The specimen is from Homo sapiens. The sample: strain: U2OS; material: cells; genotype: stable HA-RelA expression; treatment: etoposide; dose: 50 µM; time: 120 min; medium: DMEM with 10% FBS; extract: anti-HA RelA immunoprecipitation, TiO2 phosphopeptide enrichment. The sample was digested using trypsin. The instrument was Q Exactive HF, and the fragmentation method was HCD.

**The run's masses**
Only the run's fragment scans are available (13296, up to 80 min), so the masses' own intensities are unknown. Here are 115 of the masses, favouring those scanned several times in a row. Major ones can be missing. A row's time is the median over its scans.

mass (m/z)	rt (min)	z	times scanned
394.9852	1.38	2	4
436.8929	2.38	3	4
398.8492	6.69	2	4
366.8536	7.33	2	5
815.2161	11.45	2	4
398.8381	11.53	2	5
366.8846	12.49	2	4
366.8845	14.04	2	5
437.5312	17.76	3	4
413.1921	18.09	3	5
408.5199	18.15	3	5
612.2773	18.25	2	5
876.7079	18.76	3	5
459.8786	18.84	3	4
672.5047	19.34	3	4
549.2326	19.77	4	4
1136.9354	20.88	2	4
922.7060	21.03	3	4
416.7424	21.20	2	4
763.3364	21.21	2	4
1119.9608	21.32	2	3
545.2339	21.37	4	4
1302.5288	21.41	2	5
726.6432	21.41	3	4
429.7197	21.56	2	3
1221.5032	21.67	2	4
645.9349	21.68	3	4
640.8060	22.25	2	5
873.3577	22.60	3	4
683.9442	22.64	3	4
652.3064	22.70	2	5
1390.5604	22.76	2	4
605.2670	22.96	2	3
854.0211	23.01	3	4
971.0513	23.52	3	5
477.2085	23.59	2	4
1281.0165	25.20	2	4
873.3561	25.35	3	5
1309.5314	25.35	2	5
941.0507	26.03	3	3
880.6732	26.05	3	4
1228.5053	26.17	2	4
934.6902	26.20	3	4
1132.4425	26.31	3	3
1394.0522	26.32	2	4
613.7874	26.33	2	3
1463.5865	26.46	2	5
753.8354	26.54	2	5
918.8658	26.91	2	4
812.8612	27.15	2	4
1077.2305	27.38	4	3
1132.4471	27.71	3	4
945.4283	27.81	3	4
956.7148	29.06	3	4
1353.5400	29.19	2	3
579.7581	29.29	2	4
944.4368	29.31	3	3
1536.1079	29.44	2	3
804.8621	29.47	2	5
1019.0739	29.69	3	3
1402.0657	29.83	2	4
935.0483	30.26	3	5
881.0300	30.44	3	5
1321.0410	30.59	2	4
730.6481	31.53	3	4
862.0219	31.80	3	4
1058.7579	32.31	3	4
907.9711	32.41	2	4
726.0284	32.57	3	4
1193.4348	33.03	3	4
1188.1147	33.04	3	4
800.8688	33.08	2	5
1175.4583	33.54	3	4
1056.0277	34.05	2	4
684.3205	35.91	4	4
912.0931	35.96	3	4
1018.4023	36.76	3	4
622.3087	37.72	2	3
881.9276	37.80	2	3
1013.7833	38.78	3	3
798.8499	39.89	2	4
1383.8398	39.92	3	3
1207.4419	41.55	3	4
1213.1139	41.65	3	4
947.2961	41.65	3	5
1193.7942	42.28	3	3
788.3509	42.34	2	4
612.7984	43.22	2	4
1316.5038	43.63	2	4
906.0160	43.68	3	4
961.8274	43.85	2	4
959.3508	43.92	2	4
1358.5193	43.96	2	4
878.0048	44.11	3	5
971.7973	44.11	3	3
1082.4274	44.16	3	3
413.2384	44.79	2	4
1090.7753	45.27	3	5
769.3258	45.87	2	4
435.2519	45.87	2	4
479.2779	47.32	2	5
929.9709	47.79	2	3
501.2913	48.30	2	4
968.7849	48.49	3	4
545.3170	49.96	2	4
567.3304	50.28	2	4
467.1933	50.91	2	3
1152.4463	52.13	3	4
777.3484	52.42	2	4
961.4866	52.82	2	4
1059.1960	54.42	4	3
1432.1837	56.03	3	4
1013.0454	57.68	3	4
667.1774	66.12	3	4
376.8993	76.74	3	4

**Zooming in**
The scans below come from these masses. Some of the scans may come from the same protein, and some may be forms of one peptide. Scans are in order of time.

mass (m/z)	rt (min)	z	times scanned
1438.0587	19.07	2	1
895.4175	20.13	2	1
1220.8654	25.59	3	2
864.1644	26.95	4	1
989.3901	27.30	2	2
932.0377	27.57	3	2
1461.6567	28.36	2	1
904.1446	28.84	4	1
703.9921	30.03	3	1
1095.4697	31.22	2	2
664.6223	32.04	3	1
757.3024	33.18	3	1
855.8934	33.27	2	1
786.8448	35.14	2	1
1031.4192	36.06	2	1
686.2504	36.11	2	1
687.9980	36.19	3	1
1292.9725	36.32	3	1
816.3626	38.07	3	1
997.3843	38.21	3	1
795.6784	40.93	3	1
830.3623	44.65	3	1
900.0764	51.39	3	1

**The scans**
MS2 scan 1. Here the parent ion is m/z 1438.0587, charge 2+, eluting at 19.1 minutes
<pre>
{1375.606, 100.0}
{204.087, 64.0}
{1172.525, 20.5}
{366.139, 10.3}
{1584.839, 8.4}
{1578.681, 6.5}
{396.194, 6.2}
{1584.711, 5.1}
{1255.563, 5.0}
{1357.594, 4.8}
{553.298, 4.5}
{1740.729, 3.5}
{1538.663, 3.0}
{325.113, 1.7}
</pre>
Assigned peaks: -
Match: no reliable match

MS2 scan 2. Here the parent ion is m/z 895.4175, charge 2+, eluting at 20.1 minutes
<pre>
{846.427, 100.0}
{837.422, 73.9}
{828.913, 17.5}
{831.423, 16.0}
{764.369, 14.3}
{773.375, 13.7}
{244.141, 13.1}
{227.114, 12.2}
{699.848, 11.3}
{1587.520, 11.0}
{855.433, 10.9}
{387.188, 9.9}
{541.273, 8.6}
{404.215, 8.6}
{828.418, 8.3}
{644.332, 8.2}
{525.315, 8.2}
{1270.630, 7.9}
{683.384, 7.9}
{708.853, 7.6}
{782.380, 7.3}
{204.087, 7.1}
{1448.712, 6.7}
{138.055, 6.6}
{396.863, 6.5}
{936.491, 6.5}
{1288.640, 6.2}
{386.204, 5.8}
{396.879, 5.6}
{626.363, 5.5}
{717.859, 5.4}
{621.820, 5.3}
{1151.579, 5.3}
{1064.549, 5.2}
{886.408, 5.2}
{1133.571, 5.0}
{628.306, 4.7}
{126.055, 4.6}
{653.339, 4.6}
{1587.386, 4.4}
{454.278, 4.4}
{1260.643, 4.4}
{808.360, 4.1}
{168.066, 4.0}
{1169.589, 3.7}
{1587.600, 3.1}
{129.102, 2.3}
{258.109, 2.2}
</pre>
Assigned peaks: 404.215: y3 +QEK | 541.273: y4 +H | 628.306: y5 +S | 244.141: b2 +SR | 454.278: b4 +PL | 525.315: b5 +A | 626.363: b6 +T | 683.384: b7 +G | 129.102: y1-H2O | 386.204: y3-H2O | 387.188: y3-NH3 | 1448.712: y14-H3PO4 | 227.114: b2-NH3 | 936.491: b10-H3PO4 | 1064.549: b11-H3PO4 | 1151.579: b12-H3PO4 | 1288.640: b13-H3PO4 | 708.853: b14-H3PO4 2+ | 773.375: b15-H3PO4 2+ | 846.427: p-H3PO4 2+ | 886.408: p-H2O 2+ | 258.109: internal QE
Match: SRPLATGPSS[Phospho]QSHQEK, possible, 50% or SRPLATGPS[Phospho]SQSHQEK, possible, 50%
The peaks do not settle the modification site.
Source protein: BRCA1-A complex subunit RAP80 (UIMC1, Q96RL1)

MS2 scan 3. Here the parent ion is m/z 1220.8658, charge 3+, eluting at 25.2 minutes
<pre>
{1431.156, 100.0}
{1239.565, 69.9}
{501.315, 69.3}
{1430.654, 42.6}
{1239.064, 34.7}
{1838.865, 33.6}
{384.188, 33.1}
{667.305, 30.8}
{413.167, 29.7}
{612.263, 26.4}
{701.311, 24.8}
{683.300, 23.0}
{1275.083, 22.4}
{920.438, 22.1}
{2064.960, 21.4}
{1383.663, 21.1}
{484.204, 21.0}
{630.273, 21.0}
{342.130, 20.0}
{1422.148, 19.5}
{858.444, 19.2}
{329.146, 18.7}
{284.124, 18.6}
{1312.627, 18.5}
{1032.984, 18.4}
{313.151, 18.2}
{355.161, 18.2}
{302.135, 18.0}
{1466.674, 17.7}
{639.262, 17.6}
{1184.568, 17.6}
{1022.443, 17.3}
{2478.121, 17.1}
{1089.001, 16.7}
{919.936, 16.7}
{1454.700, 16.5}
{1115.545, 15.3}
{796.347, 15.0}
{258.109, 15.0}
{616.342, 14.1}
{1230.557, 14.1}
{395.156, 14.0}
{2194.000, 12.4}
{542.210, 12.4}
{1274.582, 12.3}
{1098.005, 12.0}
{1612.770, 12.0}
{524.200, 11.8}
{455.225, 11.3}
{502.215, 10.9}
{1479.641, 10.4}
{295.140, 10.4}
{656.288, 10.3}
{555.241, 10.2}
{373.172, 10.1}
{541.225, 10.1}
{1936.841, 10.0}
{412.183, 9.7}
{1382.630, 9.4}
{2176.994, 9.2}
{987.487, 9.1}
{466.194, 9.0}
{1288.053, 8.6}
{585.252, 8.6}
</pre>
Assigned peaks: -
Match: no reliable match

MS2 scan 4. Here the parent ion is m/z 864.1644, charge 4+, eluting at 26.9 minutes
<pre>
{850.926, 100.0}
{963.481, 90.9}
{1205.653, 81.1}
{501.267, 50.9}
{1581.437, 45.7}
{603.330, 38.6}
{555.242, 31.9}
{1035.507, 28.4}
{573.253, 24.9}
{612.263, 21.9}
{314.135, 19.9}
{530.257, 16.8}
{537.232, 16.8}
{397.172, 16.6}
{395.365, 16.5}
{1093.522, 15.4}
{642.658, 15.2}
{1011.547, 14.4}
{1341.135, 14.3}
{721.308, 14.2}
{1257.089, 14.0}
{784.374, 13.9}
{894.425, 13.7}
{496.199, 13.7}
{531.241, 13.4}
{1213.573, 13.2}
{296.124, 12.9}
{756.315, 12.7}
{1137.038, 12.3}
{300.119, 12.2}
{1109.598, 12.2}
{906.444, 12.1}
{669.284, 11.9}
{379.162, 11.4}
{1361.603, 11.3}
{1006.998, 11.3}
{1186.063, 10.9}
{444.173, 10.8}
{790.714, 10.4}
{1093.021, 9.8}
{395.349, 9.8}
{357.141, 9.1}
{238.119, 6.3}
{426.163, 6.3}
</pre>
Assigned peaks: 501.267: y4 | 1011.547: y9 | 1205.653: y11 +PP | 603.330: y11 2+ | 850.926: y15 2+ | 963.481: y17 2+ +PQ | 642.658: y17 3+ | 1006.998: y18 2+ +S | 1035.507: y19 2+ +G | 1093.021: y20 2+ +D | 1213.573: y23 2+ +GPS | 1257.089: y24 2+ +S | 1341.135: y26 2+ +PA | 894.425: y26 3+ | 906.444: y16-NH3 2+ | 296.124: internal PES-H2O | 300.119: internal PSD | 314.135: internal PES | 357.141: internal GPSD | 444.173: internal PSDGS | 496.199: internal PC[Carbamidomethyl]TH | 573.253: internal PESTSA | 721.308: internal PQPC[Carbamidomethyl]TH | 1093.522: y20 2+ iso1
Match: SLPESTSAPASGPSDGSPQPC[Carbamidomethyl]THPPGPVKEPQEK, probable, 90%
Source protein: NF-kappa-B inhibitor epsilon (NFKBIE, O00221)

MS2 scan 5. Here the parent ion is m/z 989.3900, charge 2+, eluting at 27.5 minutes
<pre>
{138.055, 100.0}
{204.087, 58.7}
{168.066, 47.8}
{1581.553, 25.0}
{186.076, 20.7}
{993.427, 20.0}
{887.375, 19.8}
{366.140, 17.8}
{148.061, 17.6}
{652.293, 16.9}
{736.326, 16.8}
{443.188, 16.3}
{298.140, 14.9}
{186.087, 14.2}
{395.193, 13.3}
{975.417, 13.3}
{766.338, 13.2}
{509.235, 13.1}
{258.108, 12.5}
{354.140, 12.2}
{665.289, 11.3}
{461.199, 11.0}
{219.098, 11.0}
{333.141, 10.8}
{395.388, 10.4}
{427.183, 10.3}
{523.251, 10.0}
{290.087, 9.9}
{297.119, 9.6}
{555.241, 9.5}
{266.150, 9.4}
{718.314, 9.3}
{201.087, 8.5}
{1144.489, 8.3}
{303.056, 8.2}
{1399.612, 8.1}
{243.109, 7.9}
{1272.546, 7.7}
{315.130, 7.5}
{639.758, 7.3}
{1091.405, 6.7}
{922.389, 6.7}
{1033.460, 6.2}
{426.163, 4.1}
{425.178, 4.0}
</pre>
Assigned peaks: 148.061: y1 +E | 219.098: y2 +A | 333.141: y4 +GG | 461.199: y5 +Q | 887.375: y9 | 258.108: b3 +AAD | 523.251: b6 +PPA | 652.293: b7 +E | 766.338: b8 +N | 1091.405: b11 +SS[Phospho]A | 201.087: y2-H2O | 315.130: y4-H2O | 443.188: y5-H2O | 922.389: b10-H3PO4 | 993.427: b11-H3PO4 | 186.087: internal GGA | 243.109: internal QGG | 266.150: internal PPA | 298.140: internal PAE | 395.193: internal PPAE | 427.183: internal PEAE | 509.235: internal PPAEN | 555.241: internal PEAEQ
Match: AADPPAENSS[Phospho]APEAEQGGAE, possible, 60% or AADPPAENS[Phospho]SAPEAEQGGAE, possible, 40%
The peaks do not settle the modification site.
Source protein: Y-box-binding protein 1 (YBX1, P67809)

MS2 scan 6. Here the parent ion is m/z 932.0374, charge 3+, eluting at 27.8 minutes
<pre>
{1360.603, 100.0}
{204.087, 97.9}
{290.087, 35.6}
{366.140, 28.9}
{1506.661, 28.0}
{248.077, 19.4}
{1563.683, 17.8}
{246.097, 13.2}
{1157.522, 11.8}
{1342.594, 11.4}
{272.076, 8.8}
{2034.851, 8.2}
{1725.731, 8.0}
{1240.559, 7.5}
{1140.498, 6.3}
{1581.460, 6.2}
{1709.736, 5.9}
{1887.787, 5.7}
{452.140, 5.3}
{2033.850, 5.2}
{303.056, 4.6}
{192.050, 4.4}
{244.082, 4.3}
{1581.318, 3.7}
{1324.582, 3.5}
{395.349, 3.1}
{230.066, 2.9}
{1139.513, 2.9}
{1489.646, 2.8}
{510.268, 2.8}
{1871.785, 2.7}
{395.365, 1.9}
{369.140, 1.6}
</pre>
Assigned peaks: -
Match: unidentified

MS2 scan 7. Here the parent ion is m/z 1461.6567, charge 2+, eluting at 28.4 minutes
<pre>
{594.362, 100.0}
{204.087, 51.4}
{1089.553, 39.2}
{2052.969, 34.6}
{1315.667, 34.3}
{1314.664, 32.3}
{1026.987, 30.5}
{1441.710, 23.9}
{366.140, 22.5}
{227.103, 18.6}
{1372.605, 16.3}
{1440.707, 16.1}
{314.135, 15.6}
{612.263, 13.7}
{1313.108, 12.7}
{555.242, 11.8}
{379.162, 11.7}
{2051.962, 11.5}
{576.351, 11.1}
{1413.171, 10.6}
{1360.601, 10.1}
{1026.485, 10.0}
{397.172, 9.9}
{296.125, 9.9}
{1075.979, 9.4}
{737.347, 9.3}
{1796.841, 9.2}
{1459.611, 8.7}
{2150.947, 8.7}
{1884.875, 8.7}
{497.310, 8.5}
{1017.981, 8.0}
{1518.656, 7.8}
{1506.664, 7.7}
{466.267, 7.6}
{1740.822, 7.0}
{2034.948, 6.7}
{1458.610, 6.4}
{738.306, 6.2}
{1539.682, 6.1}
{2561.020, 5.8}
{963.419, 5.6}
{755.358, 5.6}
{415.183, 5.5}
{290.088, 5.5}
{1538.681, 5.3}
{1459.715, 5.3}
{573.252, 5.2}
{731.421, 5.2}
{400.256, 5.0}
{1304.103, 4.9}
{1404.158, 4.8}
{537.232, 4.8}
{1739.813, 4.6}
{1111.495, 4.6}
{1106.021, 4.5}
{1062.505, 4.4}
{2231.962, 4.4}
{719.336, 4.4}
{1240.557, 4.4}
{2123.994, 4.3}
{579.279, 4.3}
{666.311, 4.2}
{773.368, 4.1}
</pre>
Assigned peaks: 400.256: y4 | 497.310: y5 +P | 594.362: y6 +P | 731.421: y7 +H | 1089.553: y10 +PC[Carbamidomethyl]T | 1314.664: y12 +PQ | 1538.681: y14 +GS[Phospho] | 773.368: b8 | 1440.707: y14-H3PO4 | 1739.813: y17-H3PO4 | 1796.841: y18-H3PO4 | 2051.962: y21-H3PO4 | 1026.485: y21-H3PO4 2+ | 755.358: b8-H2O | 296.125: internal PES-H2O | 314.135: internal PES | 415.183: internal PEST | 573.252: internal PESTSA | 1315.667: y12 iso1 | 1441.710: y14-H3PO4 iso1 | 1539.682: y14 iso1 | 1740.822: y17-H3PO4 iso1
Match: SLPESTSAPASGPSDGS[Phospho]PQPC[Carbamidomethyl]THPPGPVK, probable, 90%
Source protein: NF-kappa-B inhibitor epsilon (NFKBIE, O00221)

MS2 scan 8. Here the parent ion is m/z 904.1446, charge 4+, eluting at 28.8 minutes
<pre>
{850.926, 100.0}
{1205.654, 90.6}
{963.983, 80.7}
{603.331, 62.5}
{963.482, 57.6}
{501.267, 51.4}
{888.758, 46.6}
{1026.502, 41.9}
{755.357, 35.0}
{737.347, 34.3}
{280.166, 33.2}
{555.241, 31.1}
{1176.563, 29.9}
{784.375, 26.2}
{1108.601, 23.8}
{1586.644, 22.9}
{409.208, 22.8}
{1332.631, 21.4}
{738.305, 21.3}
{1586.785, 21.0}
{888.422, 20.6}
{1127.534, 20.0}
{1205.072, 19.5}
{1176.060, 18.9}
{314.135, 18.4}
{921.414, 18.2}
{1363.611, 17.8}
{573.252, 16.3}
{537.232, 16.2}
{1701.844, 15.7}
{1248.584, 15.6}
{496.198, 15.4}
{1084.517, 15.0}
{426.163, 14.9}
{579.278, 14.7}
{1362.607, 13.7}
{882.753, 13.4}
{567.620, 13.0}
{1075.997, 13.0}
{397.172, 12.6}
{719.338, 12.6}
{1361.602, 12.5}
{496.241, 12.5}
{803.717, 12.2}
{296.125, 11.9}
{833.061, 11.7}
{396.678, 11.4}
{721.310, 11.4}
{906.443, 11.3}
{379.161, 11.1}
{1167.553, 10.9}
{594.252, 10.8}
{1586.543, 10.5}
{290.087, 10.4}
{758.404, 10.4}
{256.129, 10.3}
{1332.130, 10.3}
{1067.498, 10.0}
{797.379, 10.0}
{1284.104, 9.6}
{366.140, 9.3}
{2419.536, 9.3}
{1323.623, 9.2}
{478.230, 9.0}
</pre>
Against scan 4, this peptide measures about 159.92 Da heavier. Recurring here: scan 4's y4, y11, y11 2+, y15 2+ and y17 2+.
Assigned peaks: 501.267: y4 | 758.404: y6 +KE | 1108.601: y10 | 1205.654: y11 +P | 603.331: y11 2+ | 850.926: y15 2+ | 567.620: y15 3+ | 963.482: y17 2+ +PQ | 906.443: y16-NH3 2+ | 1026.502: y19-H3PO4 2+ | 1127.534: y21-H3PO4 2+ | 1176.060: y22-H3PO4 2+ | 1332.130: y26-H3PO4 2+ | 280.166: b3-H3PO4 | 409.208: b4-H3PO4 | 496.241: b5-H3PO4 | 755.357: b8-H3PO4 | 1067.498: b12-H3PO4 | 256.129: internal SAP | 296.125: internal PES-H2O | 314.135: internal PES | 496.198: internal PC[Carbamidomethyl]TH | 573.252: internal PESTSA | 721.310: internal PQPC[Carbamidomethyl]TH | 963.983: y17 2+ iso1 | 1176.563: y22-H3PO4 2+ iso1 | 1332.631: y26-H3PO4 2+ iso1
Match: S[Phospho]LPESTSAPASGPSDGS[Phospho]PQPC[Carbamidomethyl]THPPGPVKEPQEK, possible, 60% or SLPESTS[Phospho]APASGPSDGS[Phospho]PQPC[Carbamidomethyl]THPPGPVKEPQEK, unlikely, 15% or SLPES[Phospho]TSAPASGPSDGS[Phospho]PQPC[Carbamidomethyl]THPPGPVKEPQEK, unlikely, 10%
The peaks do not settle the modification site.
Source protein: NF-kappa-B inhibitor epsilon (NFKBIE, O00221)

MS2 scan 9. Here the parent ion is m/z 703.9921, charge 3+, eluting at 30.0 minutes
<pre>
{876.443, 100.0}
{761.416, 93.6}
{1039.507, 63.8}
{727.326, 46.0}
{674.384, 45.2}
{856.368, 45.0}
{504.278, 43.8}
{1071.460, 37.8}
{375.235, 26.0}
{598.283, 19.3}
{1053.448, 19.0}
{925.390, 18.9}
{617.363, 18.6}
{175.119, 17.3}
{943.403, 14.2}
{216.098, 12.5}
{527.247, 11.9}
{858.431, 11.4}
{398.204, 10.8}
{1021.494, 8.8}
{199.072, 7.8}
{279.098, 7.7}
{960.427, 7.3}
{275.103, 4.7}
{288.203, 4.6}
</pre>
Assigned peaks: 175.119: y1 +R | 288.203: y2 +L | 375.235: y3 +S | 504.278: y4 +E | 617.363: y5 +I | 674.384: y6 +G | 761.416: y7 +S | 876.443: y8 +D | 1039.507: y9 +Y | 398.204: b4 | 527.247: b5 +E | 598.283: b6 +A | 727.326: b7 +E | 856.368: b8 +E | 943.403: b9 +S | 1071.460: b10 +Q | 858.431: y8-H2O | 1021.494: y9-H2O | 925.390: b9-H2O | 1053.448: b10-H2O | 216.098: internal SQ | 279.098: internal YD
Match: KGPDEAEESQYDSGIESLR, confident, 99%
Source protein: NF-kappa-B inhibitor epsilon (NFKBIE, O00221)

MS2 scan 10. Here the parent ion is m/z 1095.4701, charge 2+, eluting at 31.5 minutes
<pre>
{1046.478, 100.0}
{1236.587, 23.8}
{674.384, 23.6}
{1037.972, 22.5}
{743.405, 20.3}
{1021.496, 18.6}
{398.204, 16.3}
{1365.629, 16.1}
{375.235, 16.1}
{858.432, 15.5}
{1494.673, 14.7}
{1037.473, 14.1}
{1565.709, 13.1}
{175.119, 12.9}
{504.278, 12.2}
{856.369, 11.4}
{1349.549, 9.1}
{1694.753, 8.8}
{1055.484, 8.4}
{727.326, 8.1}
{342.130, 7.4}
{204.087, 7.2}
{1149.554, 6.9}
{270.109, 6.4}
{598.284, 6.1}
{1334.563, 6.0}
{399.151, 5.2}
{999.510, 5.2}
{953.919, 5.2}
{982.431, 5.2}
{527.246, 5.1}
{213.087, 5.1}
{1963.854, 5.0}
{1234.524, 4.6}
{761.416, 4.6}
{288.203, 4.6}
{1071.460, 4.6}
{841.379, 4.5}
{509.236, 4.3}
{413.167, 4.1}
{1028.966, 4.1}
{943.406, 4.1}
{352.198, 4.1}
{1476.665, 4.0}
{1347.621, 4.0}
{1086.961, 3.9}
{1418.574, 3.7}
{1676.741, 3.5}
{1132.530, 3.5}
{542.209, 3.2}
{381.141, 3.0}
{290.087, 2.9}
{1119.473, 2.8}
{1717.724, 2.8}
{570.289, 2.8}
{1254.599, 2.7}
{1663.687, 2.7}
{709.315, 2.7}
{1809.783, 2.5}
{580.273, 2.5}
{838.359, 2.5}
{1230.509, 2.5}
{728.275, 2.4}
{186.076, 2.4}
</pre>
Compared with scan 9, the neutral mass is about 79.97 Da heavier. Recurring here: that scan's b8, b9, b10, y1, y2, y3, y4 and y6. Shifted by that mass: that scan's y7 to 841.379, y9 to 1119.473.
Assigned peaks: 175.119: y1 +R | 288.203: y2 +L | 375.235: y3 +S | 504.278: y4 +E | 674.384: y6 +GI | 841.379: y7 +S[Phospho] | 1119.473: y9 +YD | 1334.563: y11 +SQ | 1663.687: y14 +AEE | 398.204: b4 | 527.246: b5 +E | 598.284: b6 +A | 727.326: b7 +E | 856.369: b8 +E | 943.406: b9 +S | 1071.460: b10 +Q | 1234.524: b11 +Y | 1349.549: b12 +D | 743.405: y7-H3PO4 | 858.432: y8-H3PO4 | 1021.496: y9-H3PO4 | 1149.554: y10-H3PO4 | 1230.509: y10-NH3 | 1236.587: y11-H3PO4 | 1365.629: y12-H3PO4 | 1494.673: y13-H3PO4 | 1565.709: y14-H3PO4 | 1694.753: y15-H3PO4 | 1809.783: y16-H3PO4 | 953.919: y17-H3PO4 2+ | 1963.854: y18-H3PO4 | 982.431: y18-H3PO4 2+ | 509.236: b5-H2O | 580.273: b6-H2O | 709.315: b7-H2O | 838.359: b8-H2O | 1418.574: b13-H3PO4 | 1717.724: b16-H3PO4 | 570.289: a6 | 1046.478: p-H3PO4 2+ | 1086.961: p-NH3 2+ | 213.087: internal PD | 270.109: internal GPD | 342.130: internal PDE | 399.151: internal GPDE | 413.167: internal PDEA | 542.209: internal PDEAE
Match: KGPDEAEESQYDS[Phospho]GIESLR, confident, 99%
Source protein: NF-kappa-B inhibitor epsilon (NFKBIE, O00221)

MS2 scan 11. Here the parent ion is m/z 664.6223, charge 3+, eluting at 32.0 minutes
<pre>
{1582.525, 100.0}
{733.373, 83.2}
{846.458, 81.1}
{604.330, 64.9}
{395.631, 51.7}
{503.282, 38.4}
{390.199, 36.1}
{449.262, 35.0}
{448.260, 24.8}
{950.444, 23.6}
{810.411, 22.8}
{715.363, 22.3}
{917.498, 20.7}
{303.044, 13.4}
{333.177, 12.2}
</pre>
Assigned peaks: 333.177: y3 +GEK | 390.199: y4 +G | 503.282: y5 +L | 604.330: y6 +T | 733.373: y7 +E | 846.458: y8 +L | 917.498: y9 +A | 715.363: y7-H2O
Match: AS[Phospho]QSRPNS[Phospho]SALETLGGEK, unlikely, 20% or AS[Phospho]QS[Phospho]RPNSSALETLGGEK, unlikely, 15% or ASQS[Phospho]RPNS[Phospho]SALETLGGEK, unlikely, 15% or AS[Phospho]QSRPNSS[Phospho]ALETLGGEK, unlikely, 10%
The peaks do not settle the modification site.
Source protein: Serine/threonine-protein kinase 10 (STK10, O94804), if the peptide is right

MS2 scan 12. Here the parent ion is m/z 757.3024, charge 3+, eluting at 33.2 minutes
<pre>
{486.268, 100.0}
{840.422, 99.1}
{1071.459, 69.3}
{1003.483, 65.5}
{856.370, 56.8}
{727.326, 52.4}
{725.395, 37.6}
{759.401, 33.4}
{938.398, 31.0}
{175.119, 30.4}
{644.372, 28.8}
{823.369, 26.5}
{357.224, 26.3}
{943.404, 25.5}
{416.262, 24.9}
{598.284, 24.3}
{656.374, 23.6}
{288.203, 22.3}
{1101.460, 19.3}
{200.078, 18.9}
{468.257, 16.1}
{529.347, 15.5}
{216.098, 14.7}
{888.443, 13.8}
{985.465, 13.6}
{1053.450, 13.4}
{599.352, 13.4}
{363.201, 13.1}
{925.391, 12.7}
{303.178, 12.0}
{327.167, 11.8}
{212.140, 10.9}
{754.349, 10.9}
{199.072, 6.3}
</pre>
Against scan 10, the neutral mass is about 79.96 Da heavier. Recurring here: scan 10's b6, b7, b8, b9, b10, y1 and y2. Shifted by that mass: scan 10's y6 to 754.349.
Assigned peaks: 175.119: y1 +R | 288.203: y2 +L | 754.349: y6 | 598.284: b6 | 727.326: b7 +E | 856.370: b8 +E | 943.404: b9 +S | 1071.459: b10 +Q | 357.224: y3-H3PO4 | 486.268: y4-H3PO4 | 599.352: y5-H3PO4 | 656.374: y6-H3PO4 | 823.369: y7-H3PO4 | 938.398: y8-H3PO4 | 1101.460: y9-H3PO4 | 925.391: b9-H2O | 1053.450: b10-H2O | 216.098: internal SQ
Match: KGPDEAEESQYDS[Phospho]GIES[Phospho]LR, confident, 99%
Source protein: NF-kappa-B inhibitor epsilon (NFKBIE, O00221)

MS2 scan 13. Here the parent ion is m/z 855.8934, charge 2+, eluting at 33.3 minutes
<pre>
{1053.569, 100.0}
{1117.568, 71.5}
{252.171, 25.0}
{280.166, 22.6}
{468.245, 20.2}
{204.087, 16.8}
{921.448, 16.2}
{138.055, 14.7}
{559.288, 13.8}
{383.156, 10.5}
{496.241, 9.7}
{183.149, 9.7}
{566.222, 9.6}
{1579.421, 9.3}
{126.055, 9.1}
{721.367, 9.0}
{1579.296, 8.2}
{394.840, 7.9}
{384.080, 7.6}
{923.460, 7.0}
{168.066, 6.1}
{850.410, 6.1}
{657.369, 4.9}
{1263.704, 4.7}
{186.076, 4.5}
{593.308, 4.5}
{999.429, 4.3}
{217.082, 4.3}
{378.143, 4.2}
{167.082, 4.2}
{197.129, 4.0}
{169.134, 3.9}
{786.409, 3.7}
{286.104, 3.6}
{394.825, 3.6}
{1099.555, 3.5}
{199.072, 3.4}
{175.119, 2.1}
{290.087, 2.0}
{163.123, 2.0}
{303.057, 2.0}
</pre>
Assigned peaks: 175.119: y1 +R | 593.308: y5 | 721.367: y6 +Q | 850.410: y7 +E | 921.448: y8 +A | 1117.568: y10 +PV | 559.288: y10 2+ | 217.082: b2 +SE | 384.080: b3 +S[Phospho] | 657.369: y6-CH4SO | 786.409: y7-CH4SO | 1053.569: y10-CH4SO | 1099.555: y10-H2O | 1263.704: y12-CH4SO | 199.072: b2-H2O | 286.104: b3-H3PO4 | 383.156: b4-H3PO4 | 496.241: b5-H3PO4 | 378.143: internal S[Phospho]PI
Match: SES[Phospho]PIPVAEQGTLM[Oxidation]R, confident, 98%
Source protein: Zinc finger BED domain-containing protein 6 (ZBED6, P86452)

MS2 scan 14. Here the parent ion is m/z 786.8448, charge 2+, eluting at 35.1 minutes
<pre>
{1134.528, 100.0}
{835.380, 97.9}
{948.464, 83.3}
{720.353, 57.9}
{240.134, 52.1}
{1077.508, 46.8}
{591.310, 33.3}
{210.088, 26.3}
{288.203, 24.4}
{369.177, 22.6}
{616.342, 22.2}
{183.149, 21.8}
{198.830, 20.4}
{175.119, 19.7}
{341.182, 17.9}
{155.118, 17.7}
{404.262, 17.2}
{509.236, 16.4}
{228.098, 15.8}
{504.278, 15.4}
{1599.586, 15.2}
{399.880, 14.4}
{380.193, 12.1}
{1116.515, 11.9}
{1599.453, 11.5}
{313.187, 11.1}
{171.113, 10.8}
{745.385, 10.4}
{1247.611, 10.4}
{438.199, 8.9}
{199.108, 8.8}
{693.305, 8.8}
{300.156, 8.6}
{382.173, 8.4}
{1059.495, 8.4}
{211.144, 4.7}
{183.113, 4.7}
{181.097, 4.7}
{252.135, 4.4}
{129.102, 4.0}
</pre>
Assigned peaks: 175.119: y1 +R | 288.203: y2 +L | 504.278: y4 +SE | 591.310: y5 +S | 720.353: y6 +E | 835.380: y7 +D | 948.464: y8 +I | 1077.508: y9 +E | 1134.528: y10 +G | 1247.611: y11 +L | 1059.495: y9-H2O | 1116.515: y10-H2O | 228.098: b3-H3PO4 | 341.182: b4-H3PO4 | 171.113: internal LG | 300.156: internal LGE
Match: AS[Phospho]SLGEIDESSELR, likely, 65% or ASS[Phospho]LGEIDESSELR, unlikely, 35%
The peaks do not settle the modification site.
Source protein: Serine/threonine-protein kinase N2 (PKN2, Q16513)

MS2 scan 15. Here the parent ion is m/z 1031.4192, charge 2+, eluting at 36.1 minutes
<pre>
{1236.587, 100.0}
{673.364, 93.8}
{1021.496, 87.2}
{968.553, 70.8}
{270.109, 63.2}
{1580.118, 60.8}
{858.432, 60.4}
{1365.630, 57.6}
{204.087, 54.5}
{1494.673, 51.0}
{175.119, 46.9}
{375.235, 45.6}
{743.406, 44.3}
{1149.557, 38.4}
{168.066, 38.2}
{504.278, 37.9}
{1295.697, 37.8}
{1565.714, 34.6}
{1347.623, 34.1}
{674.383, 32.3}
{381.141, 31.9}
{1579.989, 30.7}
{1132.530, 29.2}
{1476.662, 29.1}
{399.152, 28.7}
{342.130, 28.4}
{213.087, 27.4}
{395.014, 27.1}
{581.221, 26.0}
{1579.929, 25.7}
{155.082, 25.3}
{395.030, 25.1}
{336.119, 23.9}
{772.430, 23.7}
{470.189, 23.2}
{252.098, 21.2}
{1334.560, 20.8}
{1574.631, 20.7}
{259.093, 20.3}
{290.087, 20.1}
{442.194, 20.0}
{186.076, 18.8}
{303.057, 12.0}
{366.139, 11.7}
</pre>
Relative to scan 10, this peptide measures about 128.10 Da lighter. Shared peaks include scan 10's y1, y3, y4, y6 and y11. Moved by the same mass: scan 10's b4 to 270.109 (b3 here), b5 to 399.152 (b4 here), b6 to 470.189 (b5 here).
Assigned peaks: 175.119: y1 +R | 375.235: y3 +SL | 504.278: y4 +E | 674.383: y6 +GI | 1334.560: y11 | 155.082: b2 +GP | 270.109: b3 +D | 399.152: b4 +E | 470.189: b5 +A | 743.406: y7-H3PO4 | 858.432: y8-H3PO4 | 1021.496: y9-H3PO4 | 1149.557: y10-H3PO4 | 1236.587: y11-H3PO4 | 1365.630: y12-H3PO4 | 1494.673: y13-H3PO4 | 1574.631: y13-H2O | 1565.714: y14-H3PO4 | 252.098: b3-H2O | 381.141: b4-H2O | 581.221: b6-H2O | 442.194: a5 | 213.087: internal PD | 259.093: internal EE | 342.130: internal PDE
Match: GPDEAEESQYDS[Phospho]GIESLR, confident, 99%
Source protein: NF-kappa-B inhibitor epsilon (NFKBIE, O00221)

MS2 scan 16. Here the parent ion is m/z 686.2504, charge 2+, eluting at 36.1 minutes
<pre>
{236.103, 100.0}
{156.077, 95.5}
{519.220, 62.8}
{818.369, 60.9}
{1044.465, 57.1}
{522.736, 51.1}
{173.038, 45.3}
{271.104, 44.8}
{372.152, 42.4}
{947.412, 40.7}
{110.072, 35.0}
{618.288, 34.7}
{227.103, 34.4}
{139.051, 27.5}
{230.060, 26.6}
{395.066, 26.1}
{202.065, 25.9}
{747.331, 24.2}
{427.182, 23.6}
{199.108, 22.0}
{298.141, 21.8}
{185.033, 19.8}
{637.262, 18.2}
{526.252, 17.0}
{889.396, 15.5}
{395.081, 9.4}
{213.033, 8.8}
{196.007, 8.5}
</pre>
Assigned peaks: 156.077: y1 +H | 271.104: y2 +D | 372.152: y3 +T | 519.220: y4 +F | 618.288: y5 +V | 747.331: y6 +E | 818.369: y7 +A | 947.412: y8 +E | 1044.465: y9 +P | 522.736: y9 2+ | 230.060: b2-H3PO4 | 637.262: p-H3PO4 2+ | 199.108: internal PE-CO | 227.103: internal PE | 298.141: internal PEA | 427.182: internal PEAE | 526.252: internal PEAEV | 110.072: imm H
Match: S[Phospho]C[Carbamidomethyl]PEAEVFTDH, confident, 99%
Source protein: Isoform 4 of Band 4.1-like protein 5 (EPB41L5, Q9HCM4-4)

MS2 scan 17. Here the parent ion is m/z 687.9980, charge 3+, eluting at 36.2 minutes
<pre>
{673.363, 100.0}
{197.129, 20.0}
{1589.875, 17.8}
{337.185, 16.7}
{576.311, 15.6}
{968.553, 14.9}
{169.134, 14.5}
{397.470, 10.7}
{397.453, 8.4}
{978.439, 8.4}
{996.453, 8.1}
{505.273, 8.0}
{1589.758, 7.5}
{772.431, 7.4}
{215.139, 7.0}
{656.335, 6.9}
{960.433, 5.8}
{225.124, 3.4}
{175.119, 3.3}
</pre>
Assigned peaks: 175.119: y1 +R | 505.273: y4 +TTQ | 576.311: y5 +A | 673.363: y6 +P | 337.185: y6 2+ | 772.431: y7 +V | 968.553: y9 +PV | 656.335: y6-NH3 | 225.124: b2-H2O | 996.453: b9-H3PO4 | 215.139: a2 | 169.134: internal PV-CO | 197.129: internal PV
Match: ELEEVS[Phospho]PETPVVPATTQR, likely, 75% or ELEEVSPET[Phospho]PVVPATTQR, unlikely, 10%
The peaks do not settle the modification site.
Source protein: Plectin (PLEC, Q15149)

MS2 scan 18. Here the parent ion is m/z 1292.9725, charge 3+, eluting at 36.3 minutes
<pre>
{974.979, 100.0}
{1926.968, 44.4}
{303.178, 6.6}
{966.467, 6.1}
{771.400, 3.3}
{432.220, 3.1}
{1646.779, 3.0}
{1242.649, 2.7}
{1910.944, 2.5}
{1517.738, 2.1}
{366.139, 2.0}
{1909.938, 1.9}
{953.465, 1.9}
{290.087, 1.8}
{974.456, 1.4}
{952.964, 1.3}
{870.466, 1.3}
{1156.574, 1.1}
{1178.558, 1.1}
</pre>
Assigned peaks: -
Match: unidentified

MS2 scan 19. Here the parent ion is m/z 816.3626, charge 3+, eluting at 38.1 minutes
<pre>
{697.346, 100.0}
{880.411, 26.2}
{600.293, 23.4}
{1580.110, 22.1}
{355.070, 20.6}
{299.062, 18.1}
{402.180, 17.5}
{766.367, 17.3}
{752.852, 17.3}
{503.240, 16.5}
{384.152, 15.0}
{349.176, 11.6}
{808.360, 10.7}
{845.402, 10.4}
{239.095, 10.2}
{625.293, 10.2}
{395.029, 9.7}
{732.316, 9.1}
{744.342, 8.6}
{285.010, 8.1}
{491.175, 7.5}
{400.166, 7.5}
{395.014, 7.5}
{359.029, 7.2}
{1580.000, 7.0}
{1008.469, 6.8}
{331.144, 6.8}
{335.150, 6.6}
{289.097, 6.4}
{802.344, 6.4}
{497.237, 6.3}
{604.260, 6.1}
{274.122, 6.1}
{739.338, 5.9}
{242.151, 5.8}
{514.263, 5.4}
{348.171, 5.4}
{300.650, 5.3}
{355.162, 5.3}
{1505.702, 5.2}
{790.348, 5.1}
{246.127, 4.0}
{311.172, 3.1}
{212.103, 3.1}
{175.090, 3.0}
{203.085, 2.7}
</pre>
Assigned peaks: 335.150: y2 +C[Carbamidomethyl]R | 503.240: y4 +PA | 600.293: y5 +P | 300.650: y5 2+ | 697.346: y6 +P | 349.176: y6 2+ | 203.085: b2 +AM | 331.144: b3 +Q | 491.175: b4 +C[Carbamidomethyl] | 604.260: b5 +I | 732.316: b6 +Q | 845.402: b7 +I | 766.367: y7-H3PO4 | 880.411: y8-H3PO4 | 1008.469: y9-H3PO4 | 752.852: y14-H3PO4 2+ | 175.090: a2 | 212.103: internal PN | 242.151: internal IQ | 246.127: internal C[Carbamidomethyl]I-CO | 274.122: internal C[Carbamidomethyl]I | 289.097: internal QC[Carbamidomethyl] | 384.152: internal PNGD | 402.180: internal QC[Carbamidomethyl]I | 497.237: internal PNGDL | 625.293: internal PNGDLQ
Match: AMQC[Carbamidomethyl]IQIPNGDLQNS[Phospho]PPPAC[Carbamidomethyl]R, confident, 99%
Source protein: StAR-related lipid transfer protein 13 (STARD13, Q9Y3M8)

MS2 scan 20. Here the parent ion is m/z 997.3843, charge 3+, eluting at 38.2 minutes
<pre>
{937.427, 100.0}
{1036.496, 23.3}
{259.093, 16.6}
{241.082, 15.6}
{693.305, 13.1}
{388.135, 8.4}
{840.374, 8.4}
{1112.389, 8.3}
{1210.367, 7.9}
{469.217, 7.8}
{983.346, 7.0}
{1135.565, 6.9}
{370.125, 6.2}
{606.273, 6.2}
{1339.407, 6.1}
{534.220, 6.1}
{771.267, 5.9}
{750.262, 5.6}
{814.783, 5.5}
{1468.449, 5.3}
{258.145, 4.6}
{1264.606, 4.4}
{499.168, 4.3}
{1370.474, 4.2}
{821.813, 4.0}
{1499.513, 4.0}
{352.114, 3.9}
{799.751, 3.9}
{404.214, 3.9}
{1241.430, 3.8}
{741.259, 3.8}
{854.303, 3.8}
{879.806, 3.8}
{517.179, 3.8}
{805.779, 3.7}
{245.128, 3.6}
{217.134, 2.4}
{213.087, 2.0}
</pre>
Assigned peaks: 404.214: y3 +EQK | 606.273: y5 +SD | 693.305: y6 +S | 840.374: y7 +F | 937.427: y8 +P | 469.217: y8 2+ | 1036.496: y9 +V | 1135.565: y10 +V | 1264.606: y11 +E | 771.267: b7 | 1210.367: b10 +T[Phospho]EE | 1339.407: b11 +E | 1468.449: b12 +E | 258.145: y2-NH3 | 854.303: b8-H3PO4 | 983.346: b9-H3PO4 | 1112.389: b10-H3PO4 | 1241.430: b11-H3PO4 | 1370.474: b12-H3PO4 | 1499.513: b13-H3PO4 | 750.262: b13-H3PO4 2+ | 814.783: b14-H3PO4 2+ | 217.134: internal PF-CO | 241.082: internal EE-H2O | 245.128: internal PF | 259.093: internal EE | 370.125: internal EEE-H2O | 388.135: internal EEE | 517.179: internal EEEE | 534.220: internal PFSSD
Match: RS[Phospho]STSGDT[Phospho]EEEEEEEVVPFSSDEQK, unlikely, 25% or RSS[Phospho]TSGDT[Phospho]EEEEEEEVVPFSSDEQK, unlikely, 25% or RSSTS[Phospho]GDT[Phospho]EEEEEEEVVPFSSDEQK, unlikely, 25% or RSST[Phospho]SGDT[Phospho]EEEEEEEVVPFSSDEQK, unlikely, 10%
The peaks do not settle the modification site.
Source protein: Zinc finger protein 185 (ZNF185, O15231)

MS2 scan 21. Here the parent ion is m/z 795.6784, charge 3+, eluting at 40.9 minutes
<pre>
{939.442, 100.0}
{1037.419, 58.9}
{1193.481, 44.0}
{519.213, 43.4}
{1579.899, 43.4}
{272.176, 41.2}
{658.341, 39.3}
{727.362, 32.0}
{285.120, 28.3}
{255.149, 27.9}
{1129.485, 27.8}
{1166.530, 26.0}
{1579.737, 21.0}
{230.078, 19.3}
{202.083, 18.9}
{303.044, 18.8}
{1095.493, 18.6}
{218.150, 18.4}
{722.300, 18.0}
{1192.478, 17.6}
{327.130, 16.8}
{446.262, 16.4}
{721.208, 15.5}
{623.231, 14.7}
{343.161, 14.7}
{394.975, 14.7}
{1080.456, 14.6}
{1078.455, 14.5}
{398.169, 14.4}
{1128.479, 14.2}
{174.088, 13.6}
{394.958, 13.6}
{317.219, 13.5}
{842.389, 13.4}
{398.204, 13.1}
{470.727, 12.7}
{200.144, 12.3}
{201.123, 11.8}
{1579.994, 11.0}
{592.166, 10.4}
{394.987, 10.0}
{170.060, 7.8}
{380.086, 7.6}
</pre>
Assigned peaks: 218.150: y2 +AK | 317.219: y3 +V | 446.262: y4 +E | 658.341: y6 +PD | 1037.419: y9 +PDS[Phospho] | 519.213: y9 2+ | 202.083: b2 +NS | 201.123: y2-NH3 | 727.362: y7-H3PO4 | 842.389: y8-H3PO4 | 939.442: y9-H3PO4 | 285.120: b3-H2O | 398.204: b4-H2O | 174.088: a2 | 230.078: internal DN | 343.161: internal IDN | 380.086: internal PDS[Phospho] | 592.166: internal PDS[Phospho]PD | 721.208: internal PDS[Phospho]PDE
Match: NSTLSDSGMIDNLPDS[Phospho]PDEVAK, probable, 90%
Source protein: SH3 domain-binding protein 4 (SH3BP4, Q9P0V3)

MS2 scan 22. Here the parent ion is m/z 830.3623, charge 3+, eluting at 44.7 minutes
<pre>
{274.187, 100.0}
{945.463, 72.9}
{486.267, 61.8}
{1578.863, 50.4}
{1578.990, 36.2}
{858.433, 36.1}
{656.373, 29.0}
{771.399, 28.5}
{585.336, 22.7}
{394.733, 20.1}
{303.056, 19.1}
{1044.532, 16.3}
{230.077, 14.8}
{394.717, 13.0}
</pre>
Assigned peaks: 274.187: y2 +VR | 486.267: y4 +PD | 585.336: y5 +V | 656.373: y6 +A | 771.399: y7 +D | 858.433: y8 +S | 945.463: y9 +S | 1044.532: y10 +V
Match: GSSDAVS[Phospho]PDTFTAEVSSDAVPDVR, possible, 60% or GSS[Phospho]DAVSPDTFTAEVSSDAVPDVR, unlikely, 10% or GS[Phospho]SDAVSPDTFTAEVSSDAVPDVR, unlikely, 10% or GSSDAVSPDTFT[Phospho]AEVSSDAVPDVR, unlikely, 5%
The peaks do not settle the modification site.
Source protein: Cell division cycle-associated protein 2 (CDCA2, Q69YH5)

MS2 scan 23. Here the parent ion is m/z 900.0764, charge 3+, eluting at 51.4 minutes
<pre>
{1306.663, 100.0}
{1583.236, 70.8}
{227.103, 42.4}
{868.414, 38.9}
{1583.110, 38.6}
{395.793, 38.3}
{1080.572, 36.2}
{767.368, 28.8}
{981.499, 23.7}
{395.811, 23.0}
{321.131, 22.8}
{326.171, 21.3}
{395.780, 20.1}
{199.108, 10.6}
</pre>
Assigned peaks: 767.368: y6 | 868.414: y7 +T | 981.499: y8 +L | 1080.572: y9 +V | 1306.663: y11 +PE | 199.108: internal PE-CO | 227.103: internal PE | 326.171: internal PEV
Match: TSTFC[Carbamidomethyl]GT[Phospho]PEFLAPEVLTQEAYTR, unlikely, 25% or TS[Phospho]TFC[Carbamidomethyl]GTPEFLAPEVLTQEAYTR, unlikely, 20% or TST[Phospho]FC[Carbamidomethyl]GTPEFLAPEVLTQEAYTR, unlikely, 5% or T[Phospho]STFC[Carbamidomethyl]GTPEFLAPEVLTQEAYTR, unlikely, 5%
The peaks do not settle the modification site.
Source protein: Serine/threonine-protein kinase N3 (PKN3, Q6P5Z2), if the peptide is right

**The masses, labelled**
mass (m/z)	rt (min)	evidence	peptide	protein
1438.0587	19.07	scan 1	unassigned	-
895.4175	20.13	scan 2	SRPLATGPSS[Phospho]QSHQEK (site uncertain)	UIMC1
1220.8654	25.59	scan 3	unassigned	-
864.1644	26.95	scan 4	SLPESTSAPASGPSDGSPQPC[Carbamidomethyl]THPPGPVKEPQEK	NFKBIE
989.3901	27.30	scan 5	AADPPAENSS[Phospho]APEAEQGGAE (site uncertain)	YBX1
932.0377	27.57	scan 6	unassigned	-
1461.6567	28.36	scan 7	SLPESTSAPASGPSDGS[Phospho]PQPC[Carbamidomethyl]THPPGPVK	NFKBIE
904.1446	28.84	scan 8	S[Phospho]LPESTSAPASGPSDGS[Phospho]PQPC[Carbamidomethyl]THPPGPVKEPQEK (site uncertain)	NFKBIE
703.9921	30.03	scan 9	KGPDEAEESQYDSGIESLR	NFKBIE
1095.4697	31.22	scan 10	KGPDEAEESQYDS[Phospho]GIESLR	NFKBIE
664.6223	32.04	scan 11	AS[Phospho]QSRPNS[Phospho]SALETLGGEK (only a guess)	STK10, if the peptide is right
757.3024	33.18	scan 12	KGPDEAEESQYDS[Phospho]GIES[Phospho]LR	NFKBIE
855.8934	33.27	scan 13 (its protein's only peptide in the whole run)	SES[Phospho]PIPVAEQGTLM[Oxidation]R	ZBED6 (rests on one peptide)
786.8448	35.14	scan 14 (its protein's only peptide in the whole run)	AS[Phospho]SLGEIDESSELR (site uncertain)	PKN2 (rests on one peptide)
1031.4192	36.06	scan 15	GPDEAEESQYDS[Phospho]GIESLR	NFKBIE
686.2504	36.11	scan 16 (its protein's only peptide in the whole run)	S[Phospho]C[Carbamidomethyl]PEAEVFTDH	EPB41L5 (rests on one peptide)
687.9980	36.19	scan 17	ELEEVS[Phospho]PETPVVPATTQR (site uncertain)	PLEC
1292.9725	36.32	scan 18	unassigned	-
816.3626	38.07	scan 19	AMQC[Carbamidomethyl]IQIPNGDLQNS[Phospho]PPPAC[Carbamidomethyl]R	STARD13
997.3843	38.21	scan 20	RS[Phospho]STSGDT[Phospho]EEEEEEEVVPFSSDEQK (site uncertain)	ZNF185
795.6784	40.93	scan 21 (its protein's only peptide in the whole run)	NSTLSDSGMIDNLPDS[Phospho]PDEVAK	SH3BP4 (rests on one peptide)
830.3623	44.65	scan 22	GSSDAVS[Phospho]PDTFTAEVSSDAVPDVR (site uncertain)	CDCA2
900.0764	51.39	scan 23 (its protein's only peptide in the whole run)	TSTFC[Carbamidomethyl]GT[Phospho]PEFLAPEVLTQEAYTR (only a guess)	PKN3, if the peptide is right (rests on one peptide)

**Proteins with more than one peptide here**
- Scans 4, 7, 8, 9, 10, 12 and 15: 4 peptides of NF-kappa-B inhibitor epsilon (NFKBIE, O00221). These scans cover residues 145-163 and 167-200 of its 500 residues.